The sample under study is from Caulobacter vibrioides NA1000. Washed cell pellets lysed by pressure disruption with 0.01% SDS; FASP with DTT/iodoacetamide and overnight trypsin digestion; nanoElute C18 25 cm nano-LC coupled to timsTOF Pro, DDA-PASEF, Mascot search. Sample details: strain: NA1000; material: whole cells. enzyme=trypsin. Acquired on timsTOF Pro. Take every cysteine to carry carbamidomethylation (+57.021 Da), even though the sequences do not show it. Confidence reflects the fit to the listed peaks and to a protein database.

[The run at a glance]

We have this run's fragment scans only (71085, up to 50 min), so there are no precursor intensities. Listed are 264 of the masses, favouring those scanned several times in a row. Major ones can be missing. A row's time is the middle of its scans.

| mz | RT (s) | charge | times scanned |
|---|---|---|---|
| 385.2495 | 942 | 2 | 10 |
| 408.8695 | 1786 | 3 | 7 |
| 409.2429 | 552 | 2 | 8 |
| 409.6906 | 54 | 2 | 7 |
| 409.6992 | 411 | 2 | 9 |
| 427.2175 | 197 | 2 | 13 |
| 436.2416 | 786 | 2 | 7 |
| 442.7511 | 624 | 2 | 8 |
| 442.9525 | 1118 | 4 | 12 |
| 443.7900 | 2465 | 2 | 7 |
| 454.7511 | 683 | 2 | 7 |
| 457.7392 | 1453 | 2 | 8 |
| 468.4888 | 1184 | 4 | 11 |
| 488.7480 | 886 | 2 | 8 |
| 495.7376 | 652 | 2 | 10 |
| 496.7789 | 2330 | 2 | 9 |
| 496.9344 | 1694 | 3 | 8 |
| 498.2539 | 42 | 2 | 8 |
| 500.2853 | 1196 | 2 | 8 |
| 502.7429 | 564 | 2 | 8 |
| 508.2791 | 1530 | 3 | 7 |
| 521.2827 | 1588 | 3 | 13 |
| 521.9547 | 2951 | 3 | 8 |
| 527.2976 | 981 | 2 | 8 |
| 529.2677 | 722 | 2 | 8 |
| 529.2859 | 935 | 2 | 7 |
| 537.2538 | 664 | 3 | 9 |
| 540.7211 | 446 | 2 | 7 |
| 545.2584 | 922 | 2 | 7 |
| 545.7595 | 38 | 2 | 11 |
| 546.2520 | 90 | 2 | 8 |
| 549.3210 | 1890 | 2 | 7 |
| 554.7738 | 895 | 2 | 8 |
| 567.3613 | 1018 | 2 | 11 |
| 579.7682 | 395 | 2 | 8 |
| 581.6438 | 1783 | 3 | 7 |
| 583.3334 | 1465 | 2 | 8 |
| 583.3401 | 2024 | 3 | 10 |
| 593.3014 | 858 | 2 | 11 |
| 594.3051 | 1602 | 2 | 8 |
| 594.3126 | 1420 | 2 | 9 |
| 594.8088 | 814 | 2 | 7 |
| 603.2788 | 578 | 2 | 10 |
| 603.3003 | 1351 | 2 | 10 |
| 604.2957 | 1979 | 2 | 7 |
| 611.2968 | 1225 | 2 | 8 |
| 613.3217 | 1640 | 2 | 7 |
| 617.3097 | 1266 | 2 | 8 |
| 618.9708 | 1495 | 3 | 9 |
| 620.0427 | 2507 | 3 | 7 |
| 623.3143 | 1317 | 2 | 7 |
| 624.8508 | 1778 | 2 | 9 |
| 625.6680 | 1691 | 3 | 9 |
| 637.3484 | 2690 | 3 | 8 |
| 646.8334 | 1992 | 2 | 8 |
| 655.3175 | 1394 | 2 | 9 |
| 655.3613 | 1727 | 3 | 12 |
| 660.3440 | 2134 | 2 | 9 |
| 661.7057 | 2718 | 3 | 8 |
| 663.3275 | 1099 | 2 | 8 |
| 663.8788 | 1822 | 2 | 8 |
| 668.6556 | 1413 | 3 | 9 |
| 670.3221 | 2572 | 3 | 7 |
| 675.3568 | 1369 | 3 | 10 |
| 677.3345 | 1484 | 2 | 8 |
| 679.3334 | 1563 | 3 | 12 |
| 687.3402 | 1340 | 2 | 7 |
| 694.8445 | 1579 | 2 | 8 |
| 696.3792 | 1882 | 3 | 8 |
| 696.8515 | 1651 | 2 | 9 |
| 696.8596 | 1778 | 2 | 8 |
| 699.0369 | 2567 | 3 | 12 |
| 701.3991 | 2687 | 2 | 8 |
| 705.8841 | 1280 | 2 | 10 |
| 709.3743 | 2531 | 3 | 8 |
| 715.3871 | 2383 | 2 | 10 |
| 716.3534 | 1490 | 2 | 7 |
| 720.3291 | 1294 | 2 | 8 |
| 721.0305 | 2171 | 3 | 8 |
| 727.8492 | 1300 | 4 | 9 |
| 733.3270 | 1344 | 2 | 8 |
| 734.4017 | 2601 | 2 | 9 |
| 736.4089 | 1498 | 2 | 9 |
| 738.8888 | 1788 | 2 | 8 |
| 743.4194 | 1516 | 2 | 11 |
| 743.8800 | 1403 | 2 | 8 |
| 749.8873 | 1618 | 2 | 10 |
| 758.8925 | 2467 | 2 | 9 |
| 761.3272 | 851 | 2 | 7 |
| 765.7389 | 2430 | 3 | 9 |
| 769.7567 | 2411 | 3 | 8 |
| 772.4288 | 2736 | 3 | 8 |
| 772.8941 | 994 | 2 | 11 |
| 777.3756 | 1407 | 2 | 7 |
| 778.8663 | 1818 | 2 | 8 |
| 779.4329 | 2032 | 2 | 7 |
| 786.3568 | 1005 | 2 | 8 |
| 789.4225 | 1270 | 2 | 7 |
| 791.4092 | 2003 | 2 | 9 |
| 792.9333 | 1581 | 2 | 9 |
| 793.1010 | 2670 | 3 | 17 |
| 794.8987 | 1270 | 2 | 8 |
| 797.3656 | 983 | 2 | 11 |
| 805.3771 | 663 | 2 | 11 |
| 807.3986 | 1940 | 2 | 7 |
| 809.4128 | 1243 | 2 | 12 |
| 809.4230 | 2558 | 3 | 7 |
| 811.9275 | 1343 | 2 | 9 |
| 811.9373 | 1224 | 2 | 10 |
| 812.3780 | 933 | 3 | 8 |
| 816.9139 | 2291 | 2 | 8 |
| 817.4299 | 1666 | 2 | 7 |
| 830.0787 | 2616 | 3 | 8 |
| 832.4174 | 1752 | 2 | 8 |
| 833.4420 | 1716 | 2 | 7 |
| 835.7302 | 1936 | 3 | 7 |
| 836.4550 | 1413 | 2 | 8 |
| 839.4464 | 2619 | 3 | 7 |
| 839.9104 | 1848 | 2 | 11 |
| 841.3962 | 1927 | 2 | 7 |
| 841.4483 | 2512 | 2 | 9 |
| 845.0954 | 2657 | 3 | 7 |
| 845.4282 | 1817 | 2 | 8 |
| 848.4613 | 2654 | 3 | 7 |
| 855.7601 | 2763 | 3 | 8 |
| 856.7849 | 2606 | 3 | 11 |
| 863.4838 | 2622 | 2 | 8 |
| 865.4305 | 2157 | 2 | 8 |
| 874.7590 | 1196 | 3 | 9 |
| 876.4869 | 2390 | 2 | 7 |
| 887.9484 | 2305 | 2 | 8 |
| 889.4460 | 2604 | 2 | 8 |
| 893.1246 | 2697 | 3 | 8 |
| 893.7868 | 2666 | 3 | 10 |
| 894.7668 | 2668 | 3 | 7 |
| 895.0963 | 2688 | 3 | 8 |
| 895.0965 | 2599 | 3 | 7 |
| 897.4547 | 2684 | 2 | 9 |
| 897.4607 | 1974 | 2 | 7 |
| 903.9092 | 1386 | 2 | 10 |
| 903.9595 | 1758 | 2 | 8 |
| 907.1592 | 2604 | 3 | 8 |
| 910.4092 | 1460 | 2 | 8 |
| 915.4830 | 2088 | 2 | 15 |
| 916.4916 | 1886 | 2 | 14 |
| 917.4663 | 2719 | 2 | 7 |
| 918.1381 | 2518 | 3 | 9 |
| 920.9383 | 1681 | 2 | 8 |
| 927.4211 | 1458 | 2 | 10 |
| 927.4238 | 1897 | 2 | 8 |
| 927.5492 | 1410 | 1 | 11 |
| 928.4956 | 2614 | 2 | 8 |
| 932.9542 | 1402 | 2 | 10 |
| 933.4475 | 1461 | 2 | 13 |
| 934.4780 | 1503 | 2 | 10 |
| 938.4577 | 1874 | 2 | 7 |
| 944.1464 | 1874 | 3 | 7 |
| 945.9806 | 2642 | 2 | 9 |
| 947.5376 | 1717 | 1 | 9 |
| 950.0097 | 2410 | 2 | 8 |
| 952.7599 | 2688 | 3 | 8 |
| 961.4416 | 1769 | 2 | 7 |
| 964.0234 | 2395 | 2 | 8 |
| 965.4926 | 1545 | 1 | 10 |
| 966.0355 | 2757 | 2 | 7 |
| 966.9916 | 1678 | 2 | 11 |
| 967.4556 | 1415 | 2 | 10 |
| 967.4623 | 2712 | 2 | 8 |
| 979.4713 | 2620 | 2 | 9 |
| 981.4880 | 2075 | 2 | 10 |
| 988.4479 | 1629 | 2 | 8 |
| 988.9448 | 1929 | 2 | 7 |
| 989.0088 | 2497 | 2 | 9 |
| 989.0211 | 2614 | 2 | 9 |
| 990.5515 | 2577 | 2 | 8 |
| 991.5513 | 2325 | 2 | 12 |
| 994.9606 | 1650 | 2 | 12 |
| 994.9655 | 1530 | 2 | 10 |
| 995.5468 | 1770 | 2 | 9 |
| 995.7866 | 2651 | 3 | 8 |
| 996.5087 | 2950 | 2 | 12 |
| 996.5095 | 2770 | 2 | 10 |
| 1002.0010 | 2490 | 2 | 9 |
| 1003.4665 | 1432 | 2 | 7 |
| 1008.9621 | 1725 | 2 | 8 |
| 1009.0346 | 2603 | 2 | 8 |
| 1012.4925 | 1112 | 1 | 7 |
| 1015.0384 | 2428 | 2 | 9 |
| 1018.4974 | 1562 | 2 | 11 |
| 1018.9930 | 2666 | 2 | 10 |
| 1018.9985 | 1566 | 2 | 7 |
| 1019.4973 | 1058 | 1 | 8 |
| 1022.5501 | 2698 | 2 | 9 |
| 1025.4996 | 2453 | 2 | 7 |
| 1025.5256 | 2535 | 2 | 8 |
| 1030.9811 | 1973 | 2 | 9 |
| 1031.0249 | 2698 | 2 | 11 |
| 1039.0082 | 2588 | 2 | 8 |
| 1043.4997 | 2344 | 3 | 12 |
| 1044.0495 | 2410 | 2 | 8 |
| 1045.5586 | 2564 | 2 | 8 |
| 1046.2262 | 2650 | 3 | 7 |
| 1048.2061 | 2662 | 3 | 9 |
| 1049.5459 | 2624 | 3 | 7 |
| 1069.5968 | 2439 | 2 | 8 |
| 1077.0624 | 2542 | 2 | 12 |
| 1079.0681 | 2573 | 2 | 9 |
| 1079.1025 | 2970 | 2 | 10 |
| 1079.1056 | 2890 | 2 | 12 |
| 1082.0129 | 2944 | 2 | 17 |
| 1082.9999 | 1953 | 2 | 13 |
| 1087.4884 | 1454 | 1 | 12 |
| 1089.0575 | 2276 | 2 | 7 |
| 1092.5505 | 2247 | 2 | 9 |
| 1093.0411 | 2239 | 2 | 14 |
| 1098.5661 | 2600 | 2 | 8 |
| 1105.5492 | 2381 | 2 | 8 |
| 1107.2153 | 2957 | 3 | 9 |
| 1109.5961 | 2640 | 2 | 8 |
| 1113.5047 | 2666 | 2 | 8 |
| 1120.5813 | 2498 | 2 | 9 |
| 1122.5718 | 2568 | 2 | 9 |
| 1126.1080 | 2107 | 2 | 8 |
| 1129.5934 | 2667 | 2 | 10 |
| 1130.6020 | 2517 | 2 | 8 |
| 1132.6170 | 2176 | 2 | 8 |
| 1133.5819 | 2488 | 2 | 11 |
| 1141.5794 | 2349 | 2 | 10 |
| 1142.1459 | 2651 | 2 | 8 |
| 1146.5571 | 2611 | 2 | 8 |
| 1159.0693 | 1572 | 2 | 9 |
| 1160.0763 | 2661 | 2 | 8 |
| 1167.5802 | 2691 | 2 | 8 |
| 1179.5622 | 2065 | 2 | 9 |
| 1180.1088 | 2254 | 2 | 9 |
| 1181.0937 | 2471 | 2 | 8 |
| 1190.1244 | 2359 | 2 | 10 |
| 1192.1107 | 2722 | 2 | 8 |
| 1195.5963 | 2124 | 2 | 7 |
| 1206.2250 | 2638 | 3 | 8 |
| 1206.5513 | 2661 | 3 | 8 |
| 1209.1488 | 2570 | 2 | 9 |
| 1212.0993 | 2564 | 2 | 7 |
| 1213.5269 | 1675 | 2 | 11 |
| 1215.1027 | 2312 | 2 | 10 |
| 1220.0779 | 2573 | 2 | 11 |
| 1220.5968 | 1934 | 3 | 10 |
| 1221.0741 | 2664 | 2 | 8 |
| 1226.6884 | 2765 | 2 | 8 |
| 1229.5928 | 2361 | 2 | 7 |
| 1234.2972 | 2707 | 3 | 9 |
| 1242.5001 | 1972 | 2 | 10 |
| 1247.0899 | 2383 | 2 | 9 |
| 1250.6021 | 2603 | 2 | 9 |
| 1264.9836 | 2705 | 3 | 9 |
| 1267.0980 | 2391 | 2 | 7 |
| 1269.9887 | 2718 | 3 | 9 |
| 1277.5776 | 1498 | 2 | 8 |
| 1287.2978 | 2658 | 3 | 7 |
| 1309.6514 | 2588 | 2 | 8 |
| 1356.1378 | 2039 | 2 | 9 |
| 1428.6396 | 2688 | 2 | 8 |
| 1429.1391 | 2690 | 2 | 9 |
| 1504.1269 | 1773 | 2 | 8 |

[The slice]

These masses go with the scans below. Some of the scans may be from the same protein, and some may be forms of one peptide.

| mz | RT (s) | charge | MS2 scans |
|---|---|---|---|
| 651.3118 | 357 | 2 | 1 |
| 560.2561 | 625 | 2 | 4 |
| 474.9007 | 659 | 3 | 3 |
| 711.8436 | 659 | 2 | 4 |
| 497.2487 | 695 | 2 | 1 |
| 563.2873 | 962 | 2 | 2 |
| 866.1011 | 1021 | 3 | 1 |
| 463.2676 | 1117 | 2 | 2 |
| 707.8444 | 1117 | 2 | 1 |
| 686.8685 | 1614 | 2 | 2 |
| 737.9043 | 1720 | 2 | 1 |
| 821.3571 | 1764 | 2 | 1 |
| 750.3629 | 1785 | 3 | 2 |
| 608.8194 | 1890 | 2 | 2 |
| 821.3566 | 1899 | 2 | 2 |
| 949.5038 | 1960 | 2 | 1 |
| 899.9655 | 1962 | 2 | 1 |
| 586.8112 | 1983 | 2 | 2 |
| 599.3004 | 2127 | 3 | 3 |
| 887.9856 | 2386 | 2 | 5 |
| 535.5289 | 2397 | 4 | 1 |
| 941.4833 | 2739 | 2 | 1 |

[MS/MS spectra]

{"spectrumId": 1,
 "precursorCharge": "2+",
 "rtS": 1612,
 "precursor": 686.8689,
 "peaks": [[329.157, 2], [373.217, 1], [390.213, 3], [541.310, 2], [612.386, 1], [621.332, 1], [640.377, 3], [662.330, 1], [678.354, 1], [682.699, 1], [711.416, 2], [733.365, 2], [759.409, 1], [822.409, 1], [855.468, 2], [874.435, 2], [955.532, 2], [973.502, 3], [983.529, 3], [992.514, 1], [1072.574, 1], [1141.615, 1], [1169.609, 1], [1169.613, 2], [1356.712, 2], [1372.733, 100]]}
Peptide: RGDIVVAGSQWGK 99%
Protein: Translation initiation factor IF-2 (infB, Q9AC25)
Peak assignments: {"y_3": 390.213, "y_6": 662.330, "y_7": 733.365, "b_3": 329.157, "b_5": 541.310, "b_6": 640.377, "b_7": 711.416, "b_9": 855.468, "b_10": 983.529, "b_11": 1169.609, "a_6": 612.386, "a_10": 955.532, "a_11": 1141.615, "parent-NH3^2": 678.354, "parent": 1372.733}

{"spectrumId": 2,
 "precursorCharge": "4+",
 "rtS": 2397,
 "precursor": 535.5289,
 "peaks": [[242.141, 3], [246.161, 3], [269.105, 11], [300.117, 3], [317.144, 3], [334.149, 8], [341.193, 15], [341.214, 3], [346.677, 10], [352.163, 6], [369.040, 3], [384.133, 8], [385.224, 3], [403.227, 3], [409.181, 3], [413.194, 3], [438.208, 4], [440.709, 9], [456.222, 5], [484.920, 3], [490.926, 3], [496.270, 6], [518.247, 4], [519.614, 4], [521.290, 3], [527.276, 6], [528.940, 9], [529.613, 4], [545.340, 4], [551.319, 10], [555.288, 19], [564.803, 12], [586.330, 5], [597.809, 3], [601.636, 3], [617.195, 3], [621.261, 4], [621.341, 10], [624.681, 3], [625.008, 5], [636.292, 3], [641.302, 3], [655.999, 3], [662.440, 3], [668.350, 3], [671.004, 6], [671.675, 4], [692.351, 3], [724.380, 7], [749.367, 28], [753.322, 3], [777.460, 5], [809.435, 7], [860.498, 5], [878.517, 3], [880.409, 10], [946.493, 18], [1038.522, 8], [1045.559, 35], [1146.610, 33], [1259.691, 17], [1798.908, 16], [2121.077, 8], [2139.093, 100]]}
Peptide: HMDLRPPVVTIMGHVDHGK 99%
Protein: Translation initiation factor IF-2 (infB, Q9AC25)
Peak assignments: {"y_3": 341.193, "y_4": 456.222, "y_5": 555.288, "y_6": 692.351, "y_6^2": 346.677, "y_7": 749.367, "y_8": 880.409, "y_8^2": 440.709, "y_14^3": 496.270, "b_2": 269.105, "b_3": 384.133, "b_8": 946.493, "b_9": 1045.559, "b_10": 1146.610, "b_11": 1259.691, "b_13^2": 724.380, "b_14^3": 528.940, "b_16": 1798.908, "y_4-H2O": 438.208, "b_5-NH3": 636.292, "b_10-H2O^2": 564.803, "b_11-H2O^2": 621.341, "parent": 2139.093, "int(HVD)": 352.163, "int(GHVD)": 409.181}

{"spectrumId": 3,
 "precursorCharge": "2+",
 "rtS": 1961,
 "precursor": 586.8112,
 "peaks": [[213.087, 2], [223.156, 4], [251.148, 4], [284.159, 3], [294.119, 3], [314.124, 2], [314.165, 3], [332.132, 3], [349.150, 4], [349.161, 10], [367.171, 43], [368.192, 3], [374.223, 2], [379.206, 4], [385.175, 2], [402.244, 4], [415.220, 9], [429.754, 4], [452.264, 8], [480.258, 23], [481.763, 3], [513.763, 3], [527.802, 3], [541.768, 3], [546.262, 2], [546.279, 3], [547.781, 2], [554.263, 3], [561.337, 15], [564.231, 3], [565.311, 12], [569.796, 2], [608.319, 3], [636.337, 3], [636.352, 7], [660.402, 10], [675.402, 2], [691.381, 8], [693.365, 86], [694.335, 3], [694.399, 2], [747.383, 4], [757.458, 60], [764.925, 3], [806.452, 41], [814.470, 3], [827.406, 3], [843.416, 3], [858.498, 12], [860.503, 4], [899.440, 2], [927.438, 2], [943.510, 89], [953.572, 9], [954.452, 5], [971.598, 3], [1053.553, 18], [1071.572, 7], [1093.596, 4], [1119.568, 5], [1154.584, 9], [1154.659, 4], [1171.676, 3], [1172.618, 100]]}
Peptide: TQHIGAYQVR 99%
Protein: Translation initiation factor IF-2 (infB, Q9AC25)
Peak assignments: {"y_3": 402.244, "y_4": 565.311, "y_5": 636.352, "y_6": 693.365, "y_7": 806.452, "y_8": 943.510, "y_9": 1071.572, "b_3": 367.171, "b_4": 480.258, "b_6": 608.319, "b_8": 899.440, "b_2-NH3": 213.087, "b_3-H2O": 349.161, "a_4": 452.264, "parent": 1172.618, "int(QHI)": 379.206}

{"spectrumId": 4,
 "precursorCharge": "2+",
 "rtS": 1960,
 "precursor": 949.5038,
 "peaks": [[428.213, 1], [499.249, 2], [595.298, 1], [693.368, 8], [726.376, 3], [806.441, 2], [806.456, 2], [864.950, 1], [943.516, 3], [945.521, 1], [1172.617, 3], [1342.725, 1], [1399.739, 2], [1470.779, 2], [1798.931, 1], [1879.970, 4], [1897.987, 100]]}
Against scan 3, the neutral mass is about 725.39 Da heavier. Shared peaks include that scan's y_6, y_7 and y_8.
Peptide: VAAGEAGGITQHIGAYQVR 90%
Protein: Translation initiation factor IF-2 (infB, Q9AC25)
Peak assignments: {"y_6": 693.368, "y_7": 806.456, "y_8": 943.516, "y_10": 1172.617, "y_12": 1342.725, "y_13": 1399.739, "y_14": 1470.779, "y_18": 1798.931, "b_5": 428.213, "b_6": 499.249, "b_9": 726.376, "parent": 1897.987}

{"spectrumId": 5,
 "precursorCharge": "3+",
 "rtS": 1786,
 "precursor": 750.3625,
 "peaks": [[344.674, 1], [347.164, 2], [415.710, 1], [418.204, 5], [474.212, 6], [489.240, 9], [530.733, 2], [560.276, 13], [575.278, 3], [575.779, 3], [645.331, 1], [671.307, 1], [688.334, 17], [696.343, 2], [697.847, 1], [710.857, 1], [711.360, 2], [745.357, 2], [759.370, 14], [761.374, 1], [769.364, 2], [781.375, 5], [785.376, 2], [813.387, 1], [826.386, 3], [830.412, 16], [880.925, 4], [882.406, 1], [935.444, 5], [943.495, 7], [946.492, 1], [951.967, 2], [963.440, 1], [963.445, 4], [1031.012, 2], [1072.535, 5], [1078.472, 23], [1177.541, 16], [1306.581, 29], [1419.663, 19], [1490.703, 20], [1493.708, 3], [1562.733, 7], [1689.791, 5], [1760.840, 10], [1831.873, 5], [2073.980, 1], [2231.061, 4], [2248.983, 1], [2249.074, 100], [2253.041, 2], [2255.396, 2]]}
Peptide: GMERPPTGHDVELAAQAAAGDR 99%
Protein: RNA polymerase sigma factor (CCNA_01721, A0A0H3C794)
Peak assignments: {"y_3": 347.164, "y_4": 418.204, "y_5": 489.240, "y_6": 560.276, "y_7": 688.334, "y_7^2": 344.674, "y_8": 759.370, "y_9": 830.412, "y_9^2": 415.710, "y_10": 943.495, "y_11": 1072.535, "y_20^2": 1031.012, "b_4": 474.212, "b_7": 769.364, "b_8": 826.386, "b_9": 963.445, "b_10": 1078.472, "b_11": 1177.541, "b_12": 1306.581, "b_13": 1419.663, "b_14": 1490.703, "b_15^2": 781.375, "b_16": 1689.791, "b_17": 1760.840, "b_17^2": 880.925, "b_18": 1831.873, "b_19^2": 951.967, "y_7-NH3": 671.307, "y_9-NH3": 813.387, "b_10-H2O^2": 530.733, "a_9": 935.444, "parent": 2249.074}

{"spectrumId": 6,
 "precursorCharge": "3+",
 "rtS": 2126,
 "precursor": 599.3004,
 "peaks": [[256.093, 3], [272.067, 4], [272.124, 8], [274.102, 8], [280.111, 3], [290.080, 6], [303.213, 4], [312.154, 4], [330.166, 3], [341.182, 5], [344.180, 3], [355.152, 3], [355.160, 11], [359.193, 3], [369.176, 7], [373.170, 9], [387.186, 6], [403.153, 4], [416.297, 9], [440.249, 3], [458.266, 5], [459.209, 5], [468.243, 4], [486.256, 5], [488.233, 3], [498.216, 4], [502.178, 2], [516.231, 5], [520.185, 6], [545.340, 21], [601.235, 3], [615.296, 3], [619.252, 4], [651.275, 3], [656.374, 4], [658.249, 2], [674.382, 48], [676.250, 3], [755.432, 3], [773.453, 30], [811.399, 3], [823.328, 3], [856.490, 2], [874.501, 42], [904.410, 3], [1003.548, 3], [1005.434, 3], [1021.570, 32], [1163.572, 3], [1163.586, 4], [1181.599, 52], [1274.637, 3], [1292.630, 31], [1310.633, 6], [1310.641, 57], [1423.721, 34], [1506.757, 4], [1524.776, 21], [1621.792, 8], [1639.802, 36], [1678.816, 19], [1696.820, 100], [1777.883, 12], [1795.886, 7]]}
Peptide: VGDTIECFTVEEIKR 99%
Protein: Translation initiation factor IF-2 (infB, Q9AC25)
Peak assignments: {"y_2": 303.213, "y_3": 416.297, "y_4": 545.340, "y_5": 674.382, "y_6": 773.453, "y_7": 874.501, "y_8": 1021.570, "y_9": 1181.599, "y_10": 1310.641, "y_11": 1423.721, "y_12": 1524.776, "y_13": 1639.802, "y_14": 1696.820, "b_3": 272.124, "b_4": 373.170, "b_5": 486.256, "b_6": 615.296, "b_14": 1621.792, "b_14^2": 811.399, "y_5-H2O": 656.374, "y_6-H2O": 755.432, "y_7-H2O": 856.490, "y_8-H2O": 1003.548, "y_9-H2O": 1163.586, "y_10-H2O": 1292.630, "y_12-H2O": 1506.757, "y_14-H2O": 1678.816, "b_4-H2O": 355.160, "b_5-H2O": 468.243, "b_9-H2O": 1005.434, "parent": 1795.886, "int(GDT-H2O)": 256.093, "int(GDT)": 274.102, "int(EC)": 290.080, "int(DTI-H2O)": 312.154, "int(DTI)": 330.166, "int(TIE)": 344.180, "int(GDTI)": 387.186, "int(DTIE)": 459.209}

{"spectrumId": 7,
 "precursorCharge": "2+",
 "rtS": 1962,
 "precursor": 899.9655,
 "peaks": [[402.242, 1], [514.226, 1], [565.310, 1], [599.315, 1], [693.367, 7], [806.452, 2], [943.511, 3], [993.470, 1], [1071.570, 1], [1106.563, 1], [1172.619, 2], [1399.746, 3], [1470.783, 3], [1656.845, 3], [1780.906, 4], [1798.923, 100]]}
Compared with scan 4, the neutral mass is about 99.08 Da lighter. The peaks in common include that scan's y_6, y_7, y_8, y_10, y_13 and y_14.
Peptide: AAGEAGGITQHIGAYQVR 99%
Protein: Translation initiation factor IF-2 (infB, Q9AC25)
Peak assignments: {"y_3": 402.242, "y_4": 565.310, "y_6": 693.367, "y_7": 806.452, "y_8": 943.511, "y_9": 1071.570, "y_10": 1172.619, "y_13": 1399.746, "y_14": 1470.783, "y_16": 1656.845, "b_7": 514.226, "b_11": 993.470, "b_12": 1106.563, "parent": 1798.923}

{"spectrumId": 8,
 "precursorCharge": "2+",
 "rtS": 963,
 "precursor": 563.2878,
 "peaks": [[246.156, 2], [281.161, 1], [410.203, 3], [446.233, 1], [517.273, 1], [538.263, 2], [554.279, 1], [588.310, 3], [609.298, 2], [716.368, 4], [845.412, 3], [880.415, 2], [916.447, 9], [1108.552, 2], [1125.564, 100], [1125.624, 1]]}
Peptide: unidentified

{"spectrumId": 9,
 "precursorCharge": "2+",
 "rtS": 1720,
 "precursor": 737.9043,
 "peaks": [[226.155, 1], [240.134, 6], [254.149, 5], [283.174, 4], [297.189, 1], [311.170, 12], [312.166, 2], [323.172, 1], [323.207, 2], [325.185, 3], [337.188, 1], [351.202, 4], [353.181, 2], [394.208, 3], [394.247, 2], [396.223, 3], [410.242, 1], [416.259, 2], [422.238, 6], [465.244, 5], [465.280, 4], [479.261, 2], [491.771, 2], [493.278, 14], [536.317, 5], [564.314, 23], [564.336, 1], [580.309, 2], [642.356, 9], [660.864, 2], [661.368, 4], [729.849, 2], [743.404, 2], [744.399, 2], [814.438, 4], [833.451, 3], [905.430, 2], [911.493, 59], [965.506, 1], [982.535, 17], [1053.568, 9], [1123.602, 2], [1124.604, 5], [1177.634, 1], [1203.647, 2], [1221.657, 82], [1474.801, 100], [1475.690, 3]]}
Peptide: PGVPAAAPATPEIQR 99%
Protein: Translation initiation factor IF-2 (infB, Q9AC25)
Peak assignments: {"y_3": 416.259, "y_5": 642.356, "y_6": 743.404, "y_7": 814.438, "y_8": 911.493, "y_9": 982.535, "y_9^2": 491.771, "y_10": 1053.568, "y_11": 1124.604, "y_12": 1221.657, "y_13^2": 660.864, "b_3": 254.149, "b_4": 351.202, "b_5": 422.238, "b_6": 493.278, "b_7": 564.314, "b_8": 661.368, "b_10": 833.451, "y_9-NH3": 965.506, "y_12-H2O": 1203.647, "a_3": 226.155, "a_4": 323.207, "a_5": 394.247, "a_6": 465.280, "a_7": 536.317, "parent": 1474.801, "int(PAA)": 240.134, "int(PAAA)": 311.170, "int(GVPA)": 325.185, "int(PAAAPA)": 479.261}

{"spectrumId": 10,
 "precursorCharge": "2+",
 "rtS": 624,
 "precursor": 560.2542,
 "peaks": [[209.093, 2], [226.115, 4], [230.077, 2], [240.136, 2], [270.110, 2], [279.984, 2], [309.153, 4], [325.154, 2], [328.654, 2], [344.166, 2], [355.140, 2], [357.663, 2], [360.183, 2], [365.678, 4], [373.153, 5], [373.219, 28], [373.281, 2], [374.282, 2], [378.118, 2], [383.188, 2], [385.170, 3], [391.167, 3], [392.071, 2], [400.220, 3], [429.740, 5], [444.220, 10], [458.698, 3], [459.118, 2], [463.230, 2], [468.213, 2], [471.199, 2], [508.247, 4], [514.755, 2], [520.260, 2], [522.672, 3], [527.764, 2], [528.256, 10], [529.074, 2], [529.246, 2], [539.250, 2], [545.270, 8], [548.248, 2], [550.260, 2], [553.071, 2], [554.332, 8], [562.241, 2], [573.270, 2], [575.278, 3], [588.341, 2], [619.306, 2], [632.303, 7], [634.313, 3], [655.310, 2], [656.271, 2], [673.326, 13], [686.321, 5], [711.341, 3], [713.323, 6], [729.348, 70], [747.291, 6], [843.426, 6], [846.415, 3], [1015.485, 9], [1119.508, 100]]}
Peptide: M[+15.9949]DKPGSDPTR 90%
Protein: Translation initiation factor IF-2 (infB, Q9AC25)
Peak assignments: {"y_3": 373.219, "y_5": 575.278, "y_6": 632.303, "y_7": 729.348, "b_3": 391.167, "b_7": 747.291, "y_7-H2O": 711.341, "b_3-H2O": 373.153, "b_4-NH3": 471.199, "parent-CH4SO^2": 528.256, "parent": 1119.508}

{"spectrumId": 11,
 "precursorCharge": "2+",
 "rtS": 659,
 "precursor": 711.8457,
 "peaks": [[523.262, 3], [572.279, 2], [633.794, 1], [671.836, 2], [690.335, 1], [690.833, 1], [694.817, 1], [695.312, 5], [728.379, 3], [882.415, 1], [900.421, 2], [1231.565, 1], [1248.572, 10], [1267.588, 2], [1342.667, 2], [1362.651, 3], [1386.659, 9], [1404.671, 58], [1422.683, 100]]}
Peptide: GPRPDGDRPQGDR 90%
Protein: Translation initiation factor IF-2 (infB, Q9AC25)
Peak assignments: {"y_5": 572.279, "y_6": 728.379, "y_8": 900.421, "b_5": 523.262, "b_7": 695.312, "b_12": 1248.572, "y_8-H2O": 882.415, "parent": 1422.683}

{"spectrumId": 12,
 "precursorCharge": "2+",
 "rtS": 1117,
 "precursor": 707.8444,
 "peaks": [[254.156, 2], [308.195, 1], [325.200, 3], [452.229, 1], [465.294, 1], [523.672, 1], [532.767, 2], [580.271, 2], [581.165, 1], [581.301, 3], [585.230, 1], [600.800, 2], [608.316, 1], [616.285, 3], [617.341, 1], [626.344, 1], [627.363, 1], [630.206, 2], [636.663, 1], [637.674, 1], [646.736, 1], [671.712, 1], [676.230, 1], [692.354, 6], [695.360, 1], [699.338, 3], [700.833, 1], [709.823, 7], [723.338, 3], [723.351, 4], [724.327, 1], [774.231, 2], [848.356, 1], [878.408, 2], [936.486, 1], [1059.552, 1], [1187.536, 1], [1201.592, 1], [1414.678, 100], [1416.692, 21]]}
Peptide: APRPDAN[+0.9840]ANFGQR 60%
Protein: Translation initiation factor IF-2 (infB, Q9AC25), if the peptide is right
Peak assignments: {"y_6": 692.354, "y_8": 878.408, "b_3": 325.200, "b_6": 608.316, "b_7": 723.338, "parent-NH3^2": 699.338, "parent": 1414.678}

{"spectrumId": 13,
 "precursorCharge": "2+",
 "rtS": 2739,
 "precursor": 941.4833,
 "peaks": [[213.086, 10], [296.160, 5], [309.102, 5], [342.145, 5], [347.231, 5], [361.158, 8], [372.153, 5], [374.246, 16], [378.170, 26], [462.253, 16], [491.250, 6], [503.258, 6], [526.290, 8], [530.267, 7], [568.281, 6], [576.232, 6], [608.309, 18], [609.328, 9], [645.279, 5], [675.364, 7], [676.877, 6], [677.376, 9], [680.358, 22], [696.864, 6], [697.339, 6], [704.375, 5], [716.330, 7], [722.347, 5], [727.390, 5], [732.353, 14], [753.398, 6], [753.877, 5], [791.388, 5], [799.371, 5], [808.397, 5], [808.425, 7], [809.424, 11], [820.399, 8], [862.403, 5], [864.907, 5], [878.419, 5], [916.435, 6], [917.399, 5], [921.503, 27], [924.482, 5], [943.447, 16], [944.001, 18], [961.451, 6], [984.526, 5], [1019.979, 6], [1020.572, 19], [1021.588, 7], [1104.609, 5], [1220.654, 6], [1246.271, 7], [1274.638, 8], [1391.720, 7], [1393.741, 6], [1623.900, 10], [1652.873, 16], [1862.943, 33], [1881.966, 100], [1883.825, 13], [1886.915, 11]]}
Peptide: ETFLGNAEVLQAFDISK 99%
Protein: Translation initiation factor IF-2 (infB, Q9AC25)
Peak assignments: {"y_3": 347.231, "y_4": 462.253, "y_5": 609.328, "y_6": 680.358, "y_7": 808.425, "y_8": 921.503, "y_9": 1020.572, "y_11": 1220.654, "y_13": 1391.720, "b_3": 378.170, "b_4": 491.250, "b_8": 862.403, "b_9": 961.451, "y_7-NH3": 791.388, "b_2-H2O": 213.086, "b_5-H2O": 530.267, "b_6-NH3": 645.279, "b_7-NH3": 716.330, "b_9-H2O": 943.447, "parent": 1881.966, "int(GNAE)": 372.153}

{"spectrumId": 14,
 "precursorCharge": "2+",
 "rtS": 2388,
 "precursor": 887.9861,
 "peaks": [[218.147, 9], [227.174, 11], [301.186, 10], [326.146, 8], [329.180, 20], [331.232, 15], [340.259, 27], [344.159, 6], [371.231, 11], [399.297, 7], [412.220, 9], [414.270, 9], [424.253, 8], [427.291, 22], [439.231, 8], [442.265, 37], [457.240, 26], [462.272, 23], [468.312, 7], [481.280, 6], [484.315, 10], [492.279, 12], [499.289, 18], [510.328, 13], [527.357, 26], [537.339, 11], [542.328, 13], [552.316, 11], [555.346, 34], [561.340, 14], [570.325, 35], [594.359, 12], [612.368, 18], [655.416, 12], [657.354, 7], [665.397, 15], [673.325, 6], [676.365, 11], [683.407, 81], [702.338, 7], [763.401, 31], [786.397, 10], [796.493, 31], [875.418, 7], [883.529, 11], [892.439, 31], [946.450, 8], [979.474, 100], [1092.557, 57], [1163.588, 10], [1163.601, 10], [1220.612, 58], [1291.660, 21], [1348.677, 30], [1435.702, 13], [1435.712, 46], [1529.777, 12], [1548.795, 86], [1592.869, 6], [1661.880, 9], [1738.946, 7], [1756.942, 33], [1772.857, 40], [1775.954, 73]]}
Peptide: IILSGAGAISESDVMLAK 99%
Protein: Translation initiation factor IF-2 (infB, Q9AC25)
Peak assignments: {"y_2": 218.147, "y_3": 331.232, "y_4": 462.272, "y_5": 561.340, "y_6": 676.365, "y_7": 763.401, "y_8": 892.439, "y_9": 979.474, "y_10": 1092.557, "y_11": 1163.601, "y_12": 1220.612, "y_13": 1291.660, "y_14": 1348.677, "y_15": 1435.712, "y_16": 1548.795, "y_17": 1661.880, "b_2": 227.174, "b_3": 340.259, "b_4": 427.291, "b_5": 484.315, "b_6": 555.346, "b_7": 612.368, "b_8": 683.407, "b_9": 796.493, "b_10": 883.529, "y_8-NH3": 875.418, "b_6-H2O": 537.339, "b_7-H2O": 594.359, "b_8-H2O": 665.397, "a_4": 399.297, "a_6": 527.357, "a_8": 655.416, "int(LSGA)": 329.180, "int(ILSG)": 371.231}

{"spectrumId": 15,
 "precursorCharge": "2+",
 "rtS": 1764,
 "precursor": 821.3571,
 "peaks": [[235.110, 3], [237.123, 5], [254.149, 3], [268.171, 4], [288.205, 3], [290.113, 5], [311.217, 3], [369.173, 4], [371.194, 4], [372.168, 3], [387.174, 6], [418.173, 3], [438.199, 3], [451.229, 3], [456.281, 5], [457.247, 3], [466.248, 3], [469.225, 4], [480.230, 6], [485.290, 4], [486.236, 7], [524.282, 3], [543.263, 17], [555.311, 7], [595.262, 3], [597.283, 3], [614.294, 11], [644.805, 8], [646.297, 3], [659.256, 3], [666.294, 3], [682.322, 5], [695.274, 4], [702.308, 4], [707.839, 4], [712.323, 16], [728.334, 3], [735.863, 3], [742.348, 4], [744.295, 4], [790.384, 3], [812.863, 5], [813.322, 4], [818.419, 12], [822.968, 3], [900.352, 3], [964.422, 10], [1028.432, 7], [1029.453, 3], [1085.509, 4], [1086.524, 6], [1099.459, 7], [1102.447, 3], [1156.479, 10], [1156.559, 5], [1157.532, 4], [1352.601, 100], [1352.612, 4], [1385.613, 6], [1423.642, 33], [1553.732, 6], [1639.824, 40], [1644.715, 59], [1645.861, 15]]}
Peptide: SMAPVGAGASM[+15.9949]ADMMAK 99%
Protein: Translation initiation factor IF-2 (infB, Q9AC25)
Peak assignments: {"y_4": 480.230, "y_5": 595.262, "y_6": 666.294, "y_7": 813.322, "y_8": 900.352, "y_10": 1028.432, "y_11": 1099.459, "y_12": 1156.479, "y_14": 1352.601, "y_15": 1423.642, "y_15^2": 712.323, "b_3": 290.113, "b_4": 387.174, "b_5": 486.236, "b_6": 543.263, "b_7": 614.294, "b_9": 742.348, "y_10-CH4SO": 964.422, "b_12-H2O": 1029.453, "int(PVG)": 254.149}

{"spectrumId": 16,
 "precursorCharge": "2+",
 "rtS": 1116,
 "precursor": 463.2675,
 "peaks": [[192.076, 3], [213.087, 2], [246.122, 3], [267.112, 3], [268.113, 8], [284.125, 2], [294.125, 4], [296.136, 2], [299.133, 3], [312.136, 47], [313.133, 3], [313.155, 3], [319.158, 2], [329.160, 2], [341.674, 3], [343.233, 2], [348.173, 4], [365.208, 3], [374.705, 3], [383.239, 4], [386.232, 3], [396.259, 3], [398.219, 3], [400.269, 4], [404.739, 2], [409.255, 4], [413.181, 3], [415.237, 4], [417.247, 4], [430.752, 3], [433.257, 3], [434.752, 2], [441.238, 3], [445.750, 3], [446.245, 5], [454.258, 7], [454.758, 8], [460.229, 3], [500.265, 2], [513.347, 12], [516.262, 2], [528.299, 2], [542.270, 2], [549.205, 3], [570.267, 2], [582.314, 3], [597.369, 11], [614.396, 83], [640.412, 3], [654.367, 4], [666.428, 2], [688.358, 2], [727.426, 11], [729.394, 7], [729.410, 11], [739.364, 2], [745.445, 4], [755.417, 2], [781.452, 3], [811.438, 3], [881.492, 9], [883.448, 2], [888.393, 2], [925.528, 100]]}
Peptide: T[-18.0106]PMTLKPR 80%
Protein: Translation initiation factor IF-2 (infB, Q9AC25), if the peptide is right
Peak assignments: {"y_3": 400.269, "y_4": 513.347, "y_5": 614.396, "y_6": 745.445, "b_3": 312.136, "b_4": 413.181, "b_6": 654.367, "y_3-NH3": 383.239, "y_5-NH3": 597.369, "y_6-H2O": 727.426, "b_3-H2O": 294.125, "parent-H2O^2": 454.258, "parent-NH3^2": 454.758, "parent": 925.528, "int(TLK)": 343.233}

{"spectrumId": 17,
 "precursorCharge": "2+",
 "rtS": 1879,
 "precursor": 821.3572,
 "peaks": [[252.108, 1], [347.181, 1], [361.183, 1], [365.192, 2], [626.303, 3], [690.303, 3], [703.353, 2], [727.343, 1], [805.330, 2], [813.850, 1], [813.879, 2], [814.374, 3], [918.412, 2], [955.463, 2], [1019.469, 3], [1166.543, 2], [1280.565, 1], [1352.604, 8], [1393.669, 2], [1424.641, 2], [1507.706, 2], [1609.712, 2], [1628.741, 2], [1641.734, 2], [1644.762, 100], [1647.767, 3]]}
Peptide: SMAPVGAGASMADMM[+15.9949]AK 30% or SMAPVGAGASM[+15.9949]ADMMAK 15% or SMAPVGAGASMADM[+15.9949]MAK 10%
The fragments leave the site open.
Protein: Translation initiation factor IF-2 (infB, Q9AC25), if the peptide is right
Peak assignments under the best match: {"y_3": 365.192, "y_14": 1352.604}

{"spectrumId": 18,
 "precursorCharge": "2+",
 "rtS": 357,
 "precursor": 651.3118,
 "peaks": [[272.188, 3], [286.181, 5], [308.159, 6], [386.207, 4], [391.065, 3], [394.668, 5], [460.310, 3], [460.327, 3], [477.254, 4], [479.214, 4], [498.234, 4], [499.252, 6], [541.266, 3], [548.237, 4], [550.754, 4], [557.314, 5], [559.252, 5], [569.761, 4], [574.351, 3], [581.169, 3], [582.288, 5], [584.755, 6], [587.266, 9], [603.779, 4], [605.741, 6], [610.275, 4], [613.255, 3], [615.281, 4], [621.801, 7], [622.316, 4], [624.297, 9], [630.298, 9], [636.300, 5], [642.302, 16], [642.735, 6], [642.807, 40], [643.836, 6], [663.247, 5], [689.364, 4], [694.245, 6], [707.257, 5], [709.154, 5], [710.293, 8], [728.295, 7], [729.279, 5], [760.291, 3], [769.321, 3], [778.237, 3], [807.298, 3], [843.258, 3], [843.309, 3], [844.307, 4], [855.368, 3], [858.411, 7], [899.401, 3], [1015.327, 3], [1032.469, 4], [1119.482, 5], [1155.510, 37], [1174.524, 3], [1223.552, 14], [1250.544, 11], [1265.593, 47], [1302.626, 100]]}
Peptide: RPDEDDDRRK 99%
Protein: Translation initiation factor IF-2 (infB, Q9AC25)
Peak assignments: {"y_4": 574.351, "y_5": 689.364, "b_4": 498.234, "b_5": 613.255, "b_6": 728.295, "b_7": 843.309, "b_9": 1155.510, "y_4-NH3": 557.314, "parent-H2O^2": 642.302, "parent-NH3^2": 642.807}

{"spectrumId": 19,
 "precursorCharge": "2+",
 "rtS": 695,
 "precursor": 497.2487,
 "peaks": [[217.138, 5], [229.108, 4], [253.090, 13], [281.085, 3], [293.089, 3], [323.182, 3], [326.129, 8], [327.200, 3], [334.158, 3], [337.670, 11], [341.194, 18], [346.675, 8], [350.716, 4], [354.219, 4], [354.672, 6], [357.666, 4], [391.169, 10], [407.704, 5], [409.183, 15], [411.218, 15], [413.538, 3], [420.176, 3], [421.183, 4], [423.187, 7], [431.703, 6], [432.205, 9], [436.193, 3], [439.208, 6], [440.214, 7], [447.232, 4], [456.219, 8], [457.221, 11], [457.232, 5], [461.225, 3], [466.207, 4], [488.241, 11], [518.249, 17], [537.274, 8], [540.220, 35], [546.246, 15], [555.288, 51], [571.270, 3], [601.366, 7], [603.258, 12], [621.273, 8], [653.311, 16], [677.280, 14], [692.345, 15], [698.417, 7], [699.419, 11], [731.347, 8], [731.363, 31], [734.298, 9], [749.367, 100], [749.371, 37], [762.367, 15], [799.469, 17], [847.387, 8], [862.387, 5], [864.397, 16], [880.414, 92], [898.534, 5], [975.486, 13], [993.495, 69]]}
Relative to scan 2, this peptide measures about 1145.60 Da lighter. Shared peaks include that scan's y_3, y_4, y_5, y_6, y_6^2, y_7 and y_8. Moved by the same mass: that scan's b_16 to 653.311 (b_6 here).
Peptide: IMGHVDHGK 99%
Protein: Translation initiation factor IF-2 (infB, Q9AC25)
Peak assignments: {"y_3": 341.194, "y_4": 456.219, "y_5": 555.288, "y_6": 692.345, "y_6^2": 346.675, "y_7": 749.371, "y_8": 880.414, "b_4": 439.208, "b_6": 653.311, "b_8": 847.387, "y_3-H2O": 323.182, "y_5-H2O": 537.274, "y_6-H2O^2": 337.670, "y_7-H2O": 731.363, "y_8-H2O": 862.387, "y_8-H2O^2": 431.703, "a_2": 217.138, "a_4": 411.218, "parent-H2O^2": 488.241, "parent": 993.495, "int(MGH)": 326.129, "int(GHVD)": 409.183}

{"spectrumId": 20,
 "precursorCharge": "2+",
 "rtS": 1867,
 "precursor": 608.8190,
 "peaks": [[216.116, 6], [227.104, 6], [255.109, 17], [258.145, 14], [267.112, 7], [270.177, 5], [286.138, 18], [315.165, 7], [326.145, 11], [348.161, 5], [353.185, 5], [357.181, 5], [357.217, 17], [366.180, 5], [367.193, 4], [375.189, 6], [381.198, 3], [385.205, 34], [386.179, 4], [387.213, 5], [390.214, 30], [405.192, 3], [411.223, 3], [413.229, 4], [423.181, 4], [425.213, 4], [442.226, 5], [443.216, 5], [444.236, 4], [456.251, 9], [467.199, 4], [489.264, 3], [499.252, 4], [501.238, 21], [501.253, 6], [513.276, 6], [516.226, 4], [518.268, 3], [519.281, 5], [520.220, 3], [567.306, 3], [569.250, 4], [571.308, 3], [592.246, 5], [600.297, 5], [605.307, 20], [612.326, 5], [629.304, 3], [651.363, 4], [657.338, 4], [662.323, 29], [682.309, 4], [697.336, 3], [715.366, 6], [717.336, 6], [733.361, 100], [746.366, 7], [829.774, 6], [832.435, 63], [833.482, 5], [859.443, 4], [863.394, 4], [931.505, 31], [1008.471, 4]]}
Against scan 1, the neutral mass is about 156.10 Da lighter. Recurring here: scan 1's y_3, y_6 and y_7. Shifted by that mass: that scan's b_5 to 385.205 (b_4 here).
Peptide: GDIVVAGSQWGK 99%
Protein: Translation initiation factor IF-2 (infB, Q9AC25)
Peak assignments: {"y_3": 390.214, "y_4": 518.268, "y_5": 605.307, "y_6": 662.323, "y_7": 733.361, "y_8": 832.435, "y_9": 931.505, "b_3": 286.138, "b_4": 385.205, "b_7": 612.326, "y_4-NH3": 501.253, "y_7-H2O": 715.366, "y_11-H2O^2": 571.308, "b_4-H2O": 367.193, "a_3": 258.145, "parent-NH3^2": 600.297, "int(VAGS)": 315.165}

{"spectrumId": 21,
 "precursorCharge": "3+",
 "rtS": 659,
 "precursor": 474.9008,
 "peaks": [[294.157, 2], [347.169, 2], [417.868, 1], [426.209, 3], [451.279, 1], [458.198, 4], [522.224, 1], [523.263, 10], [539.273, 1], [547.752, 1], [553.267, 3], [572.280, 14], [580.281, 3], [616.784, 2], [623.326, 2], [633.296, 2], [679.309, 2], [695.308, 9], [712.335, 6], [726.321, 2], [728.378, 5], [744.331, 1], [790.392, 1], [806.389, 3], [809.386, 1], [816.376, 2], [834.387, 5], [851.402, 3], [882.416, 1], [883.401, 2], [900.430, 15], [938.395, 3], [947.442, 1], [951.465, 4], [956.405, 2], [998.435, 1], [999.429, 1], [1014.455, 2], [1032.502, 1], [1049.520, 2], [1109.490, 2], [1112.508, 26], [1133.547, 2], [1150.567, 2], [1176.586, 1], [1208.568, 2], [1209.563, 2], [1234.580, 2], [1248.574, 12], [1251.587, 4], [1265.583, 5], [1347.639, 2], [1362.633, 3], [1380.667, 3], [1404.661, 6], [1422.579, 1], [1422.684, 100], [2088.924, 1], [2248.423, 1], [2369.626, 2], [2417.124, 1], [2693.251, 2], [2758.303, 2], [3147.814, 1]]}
Same neutral mass as scan 11, in a different charge state and at about the same time. Shared peaks include scan 11's b_5, b_7, b_12, y_5, y_6 and y_8.
Peptide: GPRPDGDRPQGDR 99%
Protein: Translation initiation factor IF-2 (infB, Q9AC25)
Peak assignments: {"y_3": 347.169, "y_5": 572.280, "y_6": 728.378, "y_8": 900.430, "y_10": 1112.508, "b_5": 523.263, "b_6": 580.281, "b_7": 695.308, "b_8": 851.402, "b_8^2": 426.209, "b_11": 1133.547, "b_12": 1248.574, "y_4-NH3": 458.198, "y_8-H2O": 882.416, "y_8-NH3": 883.401, "y_9-NH3": 998.435, "y_10-H2O^2": 547.752, "y_11-NH3": 1251.587, "y_12-H2O": 1347.639, "b_3-NH3": 294.157, "b_8-NH3": 834.387, "parent": 1422.684}

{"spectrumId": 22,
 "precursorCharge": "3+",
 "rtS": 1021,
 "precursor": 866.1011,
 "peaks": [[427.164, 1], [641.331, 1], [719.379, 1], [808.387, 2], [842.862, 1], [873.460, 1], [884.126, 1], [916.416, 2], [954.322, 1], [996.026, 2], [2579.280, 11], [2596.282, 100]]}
Peptide: GGYRGDRPQGDRPQGDRPQQTVR 60%
Protein: Translation initiation factor IF-2 (infB, Q9AC25), if the peptide is right
Peak assignments: {"y_11^2": 641.331, "y_12^2": 719.379, "y_17^2": 996.026, "parent": 2596.282}

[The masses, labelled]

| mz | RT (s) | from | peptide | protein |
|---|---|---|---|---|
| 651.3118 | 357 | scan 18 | RPDEDDDRRK | infB |
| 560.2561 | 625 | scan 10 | M[+15.9949]DKPGSDPTR | infB |
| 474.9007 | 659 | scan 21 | GPRPDGDRPQGDR | infB |
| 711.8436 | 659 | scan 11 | GPRPDGDRPQGDR | infB |
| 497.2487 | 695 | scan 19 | IMGHVDHGK | infB |
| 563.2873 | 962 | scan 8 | no label | - |
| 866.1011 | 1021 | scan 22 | GGYRGDRPQGDRPQGDRPQQTVR (uncertain) | infB, if the peptide is right |
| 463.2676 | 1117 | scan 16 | T[-18.0106]PMTLKPR (uncertain) | infB, if the peptide is right |
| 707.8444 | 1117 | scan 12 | APRPDAN[+0.9840]ANFGQR (uncertain) | infB, if the peptide is right |
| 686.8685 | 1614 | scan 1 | RGDIVVAGSQWGK | infB |
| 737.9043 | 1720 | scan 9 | PGVPAAAPATPEIQR | infB |
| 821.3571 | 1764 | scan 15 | SMAPVGAGASM[+15.9949]ADMMAK | infB |
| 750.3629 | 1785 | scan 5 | GMERPPTGHDVELAAQAAAGDR | RNA polymerase sigma factor (A0A0H3C794) |
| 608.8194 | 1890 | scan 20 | GDIVVAGSQWGK | infB |
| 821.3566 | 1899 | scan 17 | SMAPVGAGASMADMM[+15.9949]AK (only a guess) | infB, if the peptide is right |
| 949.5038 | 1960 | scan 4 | VAAGEAGGITQHIGAYQVR | infB |
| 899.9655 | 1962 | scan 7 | AAGEAGGITQHIGAYQVR | infB |
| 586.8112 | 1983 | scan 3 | TQHIGAYQVR | infB |
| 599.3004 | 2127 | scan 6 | VGDTIECFTVEEIKR | infB |
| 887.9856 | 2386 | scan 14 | IILSGAGAISESDVMLAK | infB |
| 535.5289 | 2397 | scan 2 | HMDLRPPVVTIMGHVDHGK | infB |
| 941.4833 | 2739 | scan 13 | ETFLGNAEVLQAFDISK | infB |

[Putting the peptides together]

- Scans 1, 2, 3, 4, 6, 7, 9, 10, 11, 13, 14, 15, 18, 19, 20 and 21: 15 peptides of Translation initiation factor IF-2 (infB, Q9AC25). These scans cover residues 260-272, 319-333, 349-358, 502-520, 532-550, 617-626, 710-722, 782-798, 838-855, 910-926 and 992-1006 of its 1009 residues. Scans 12, 16, 17 and 22 may belong here too.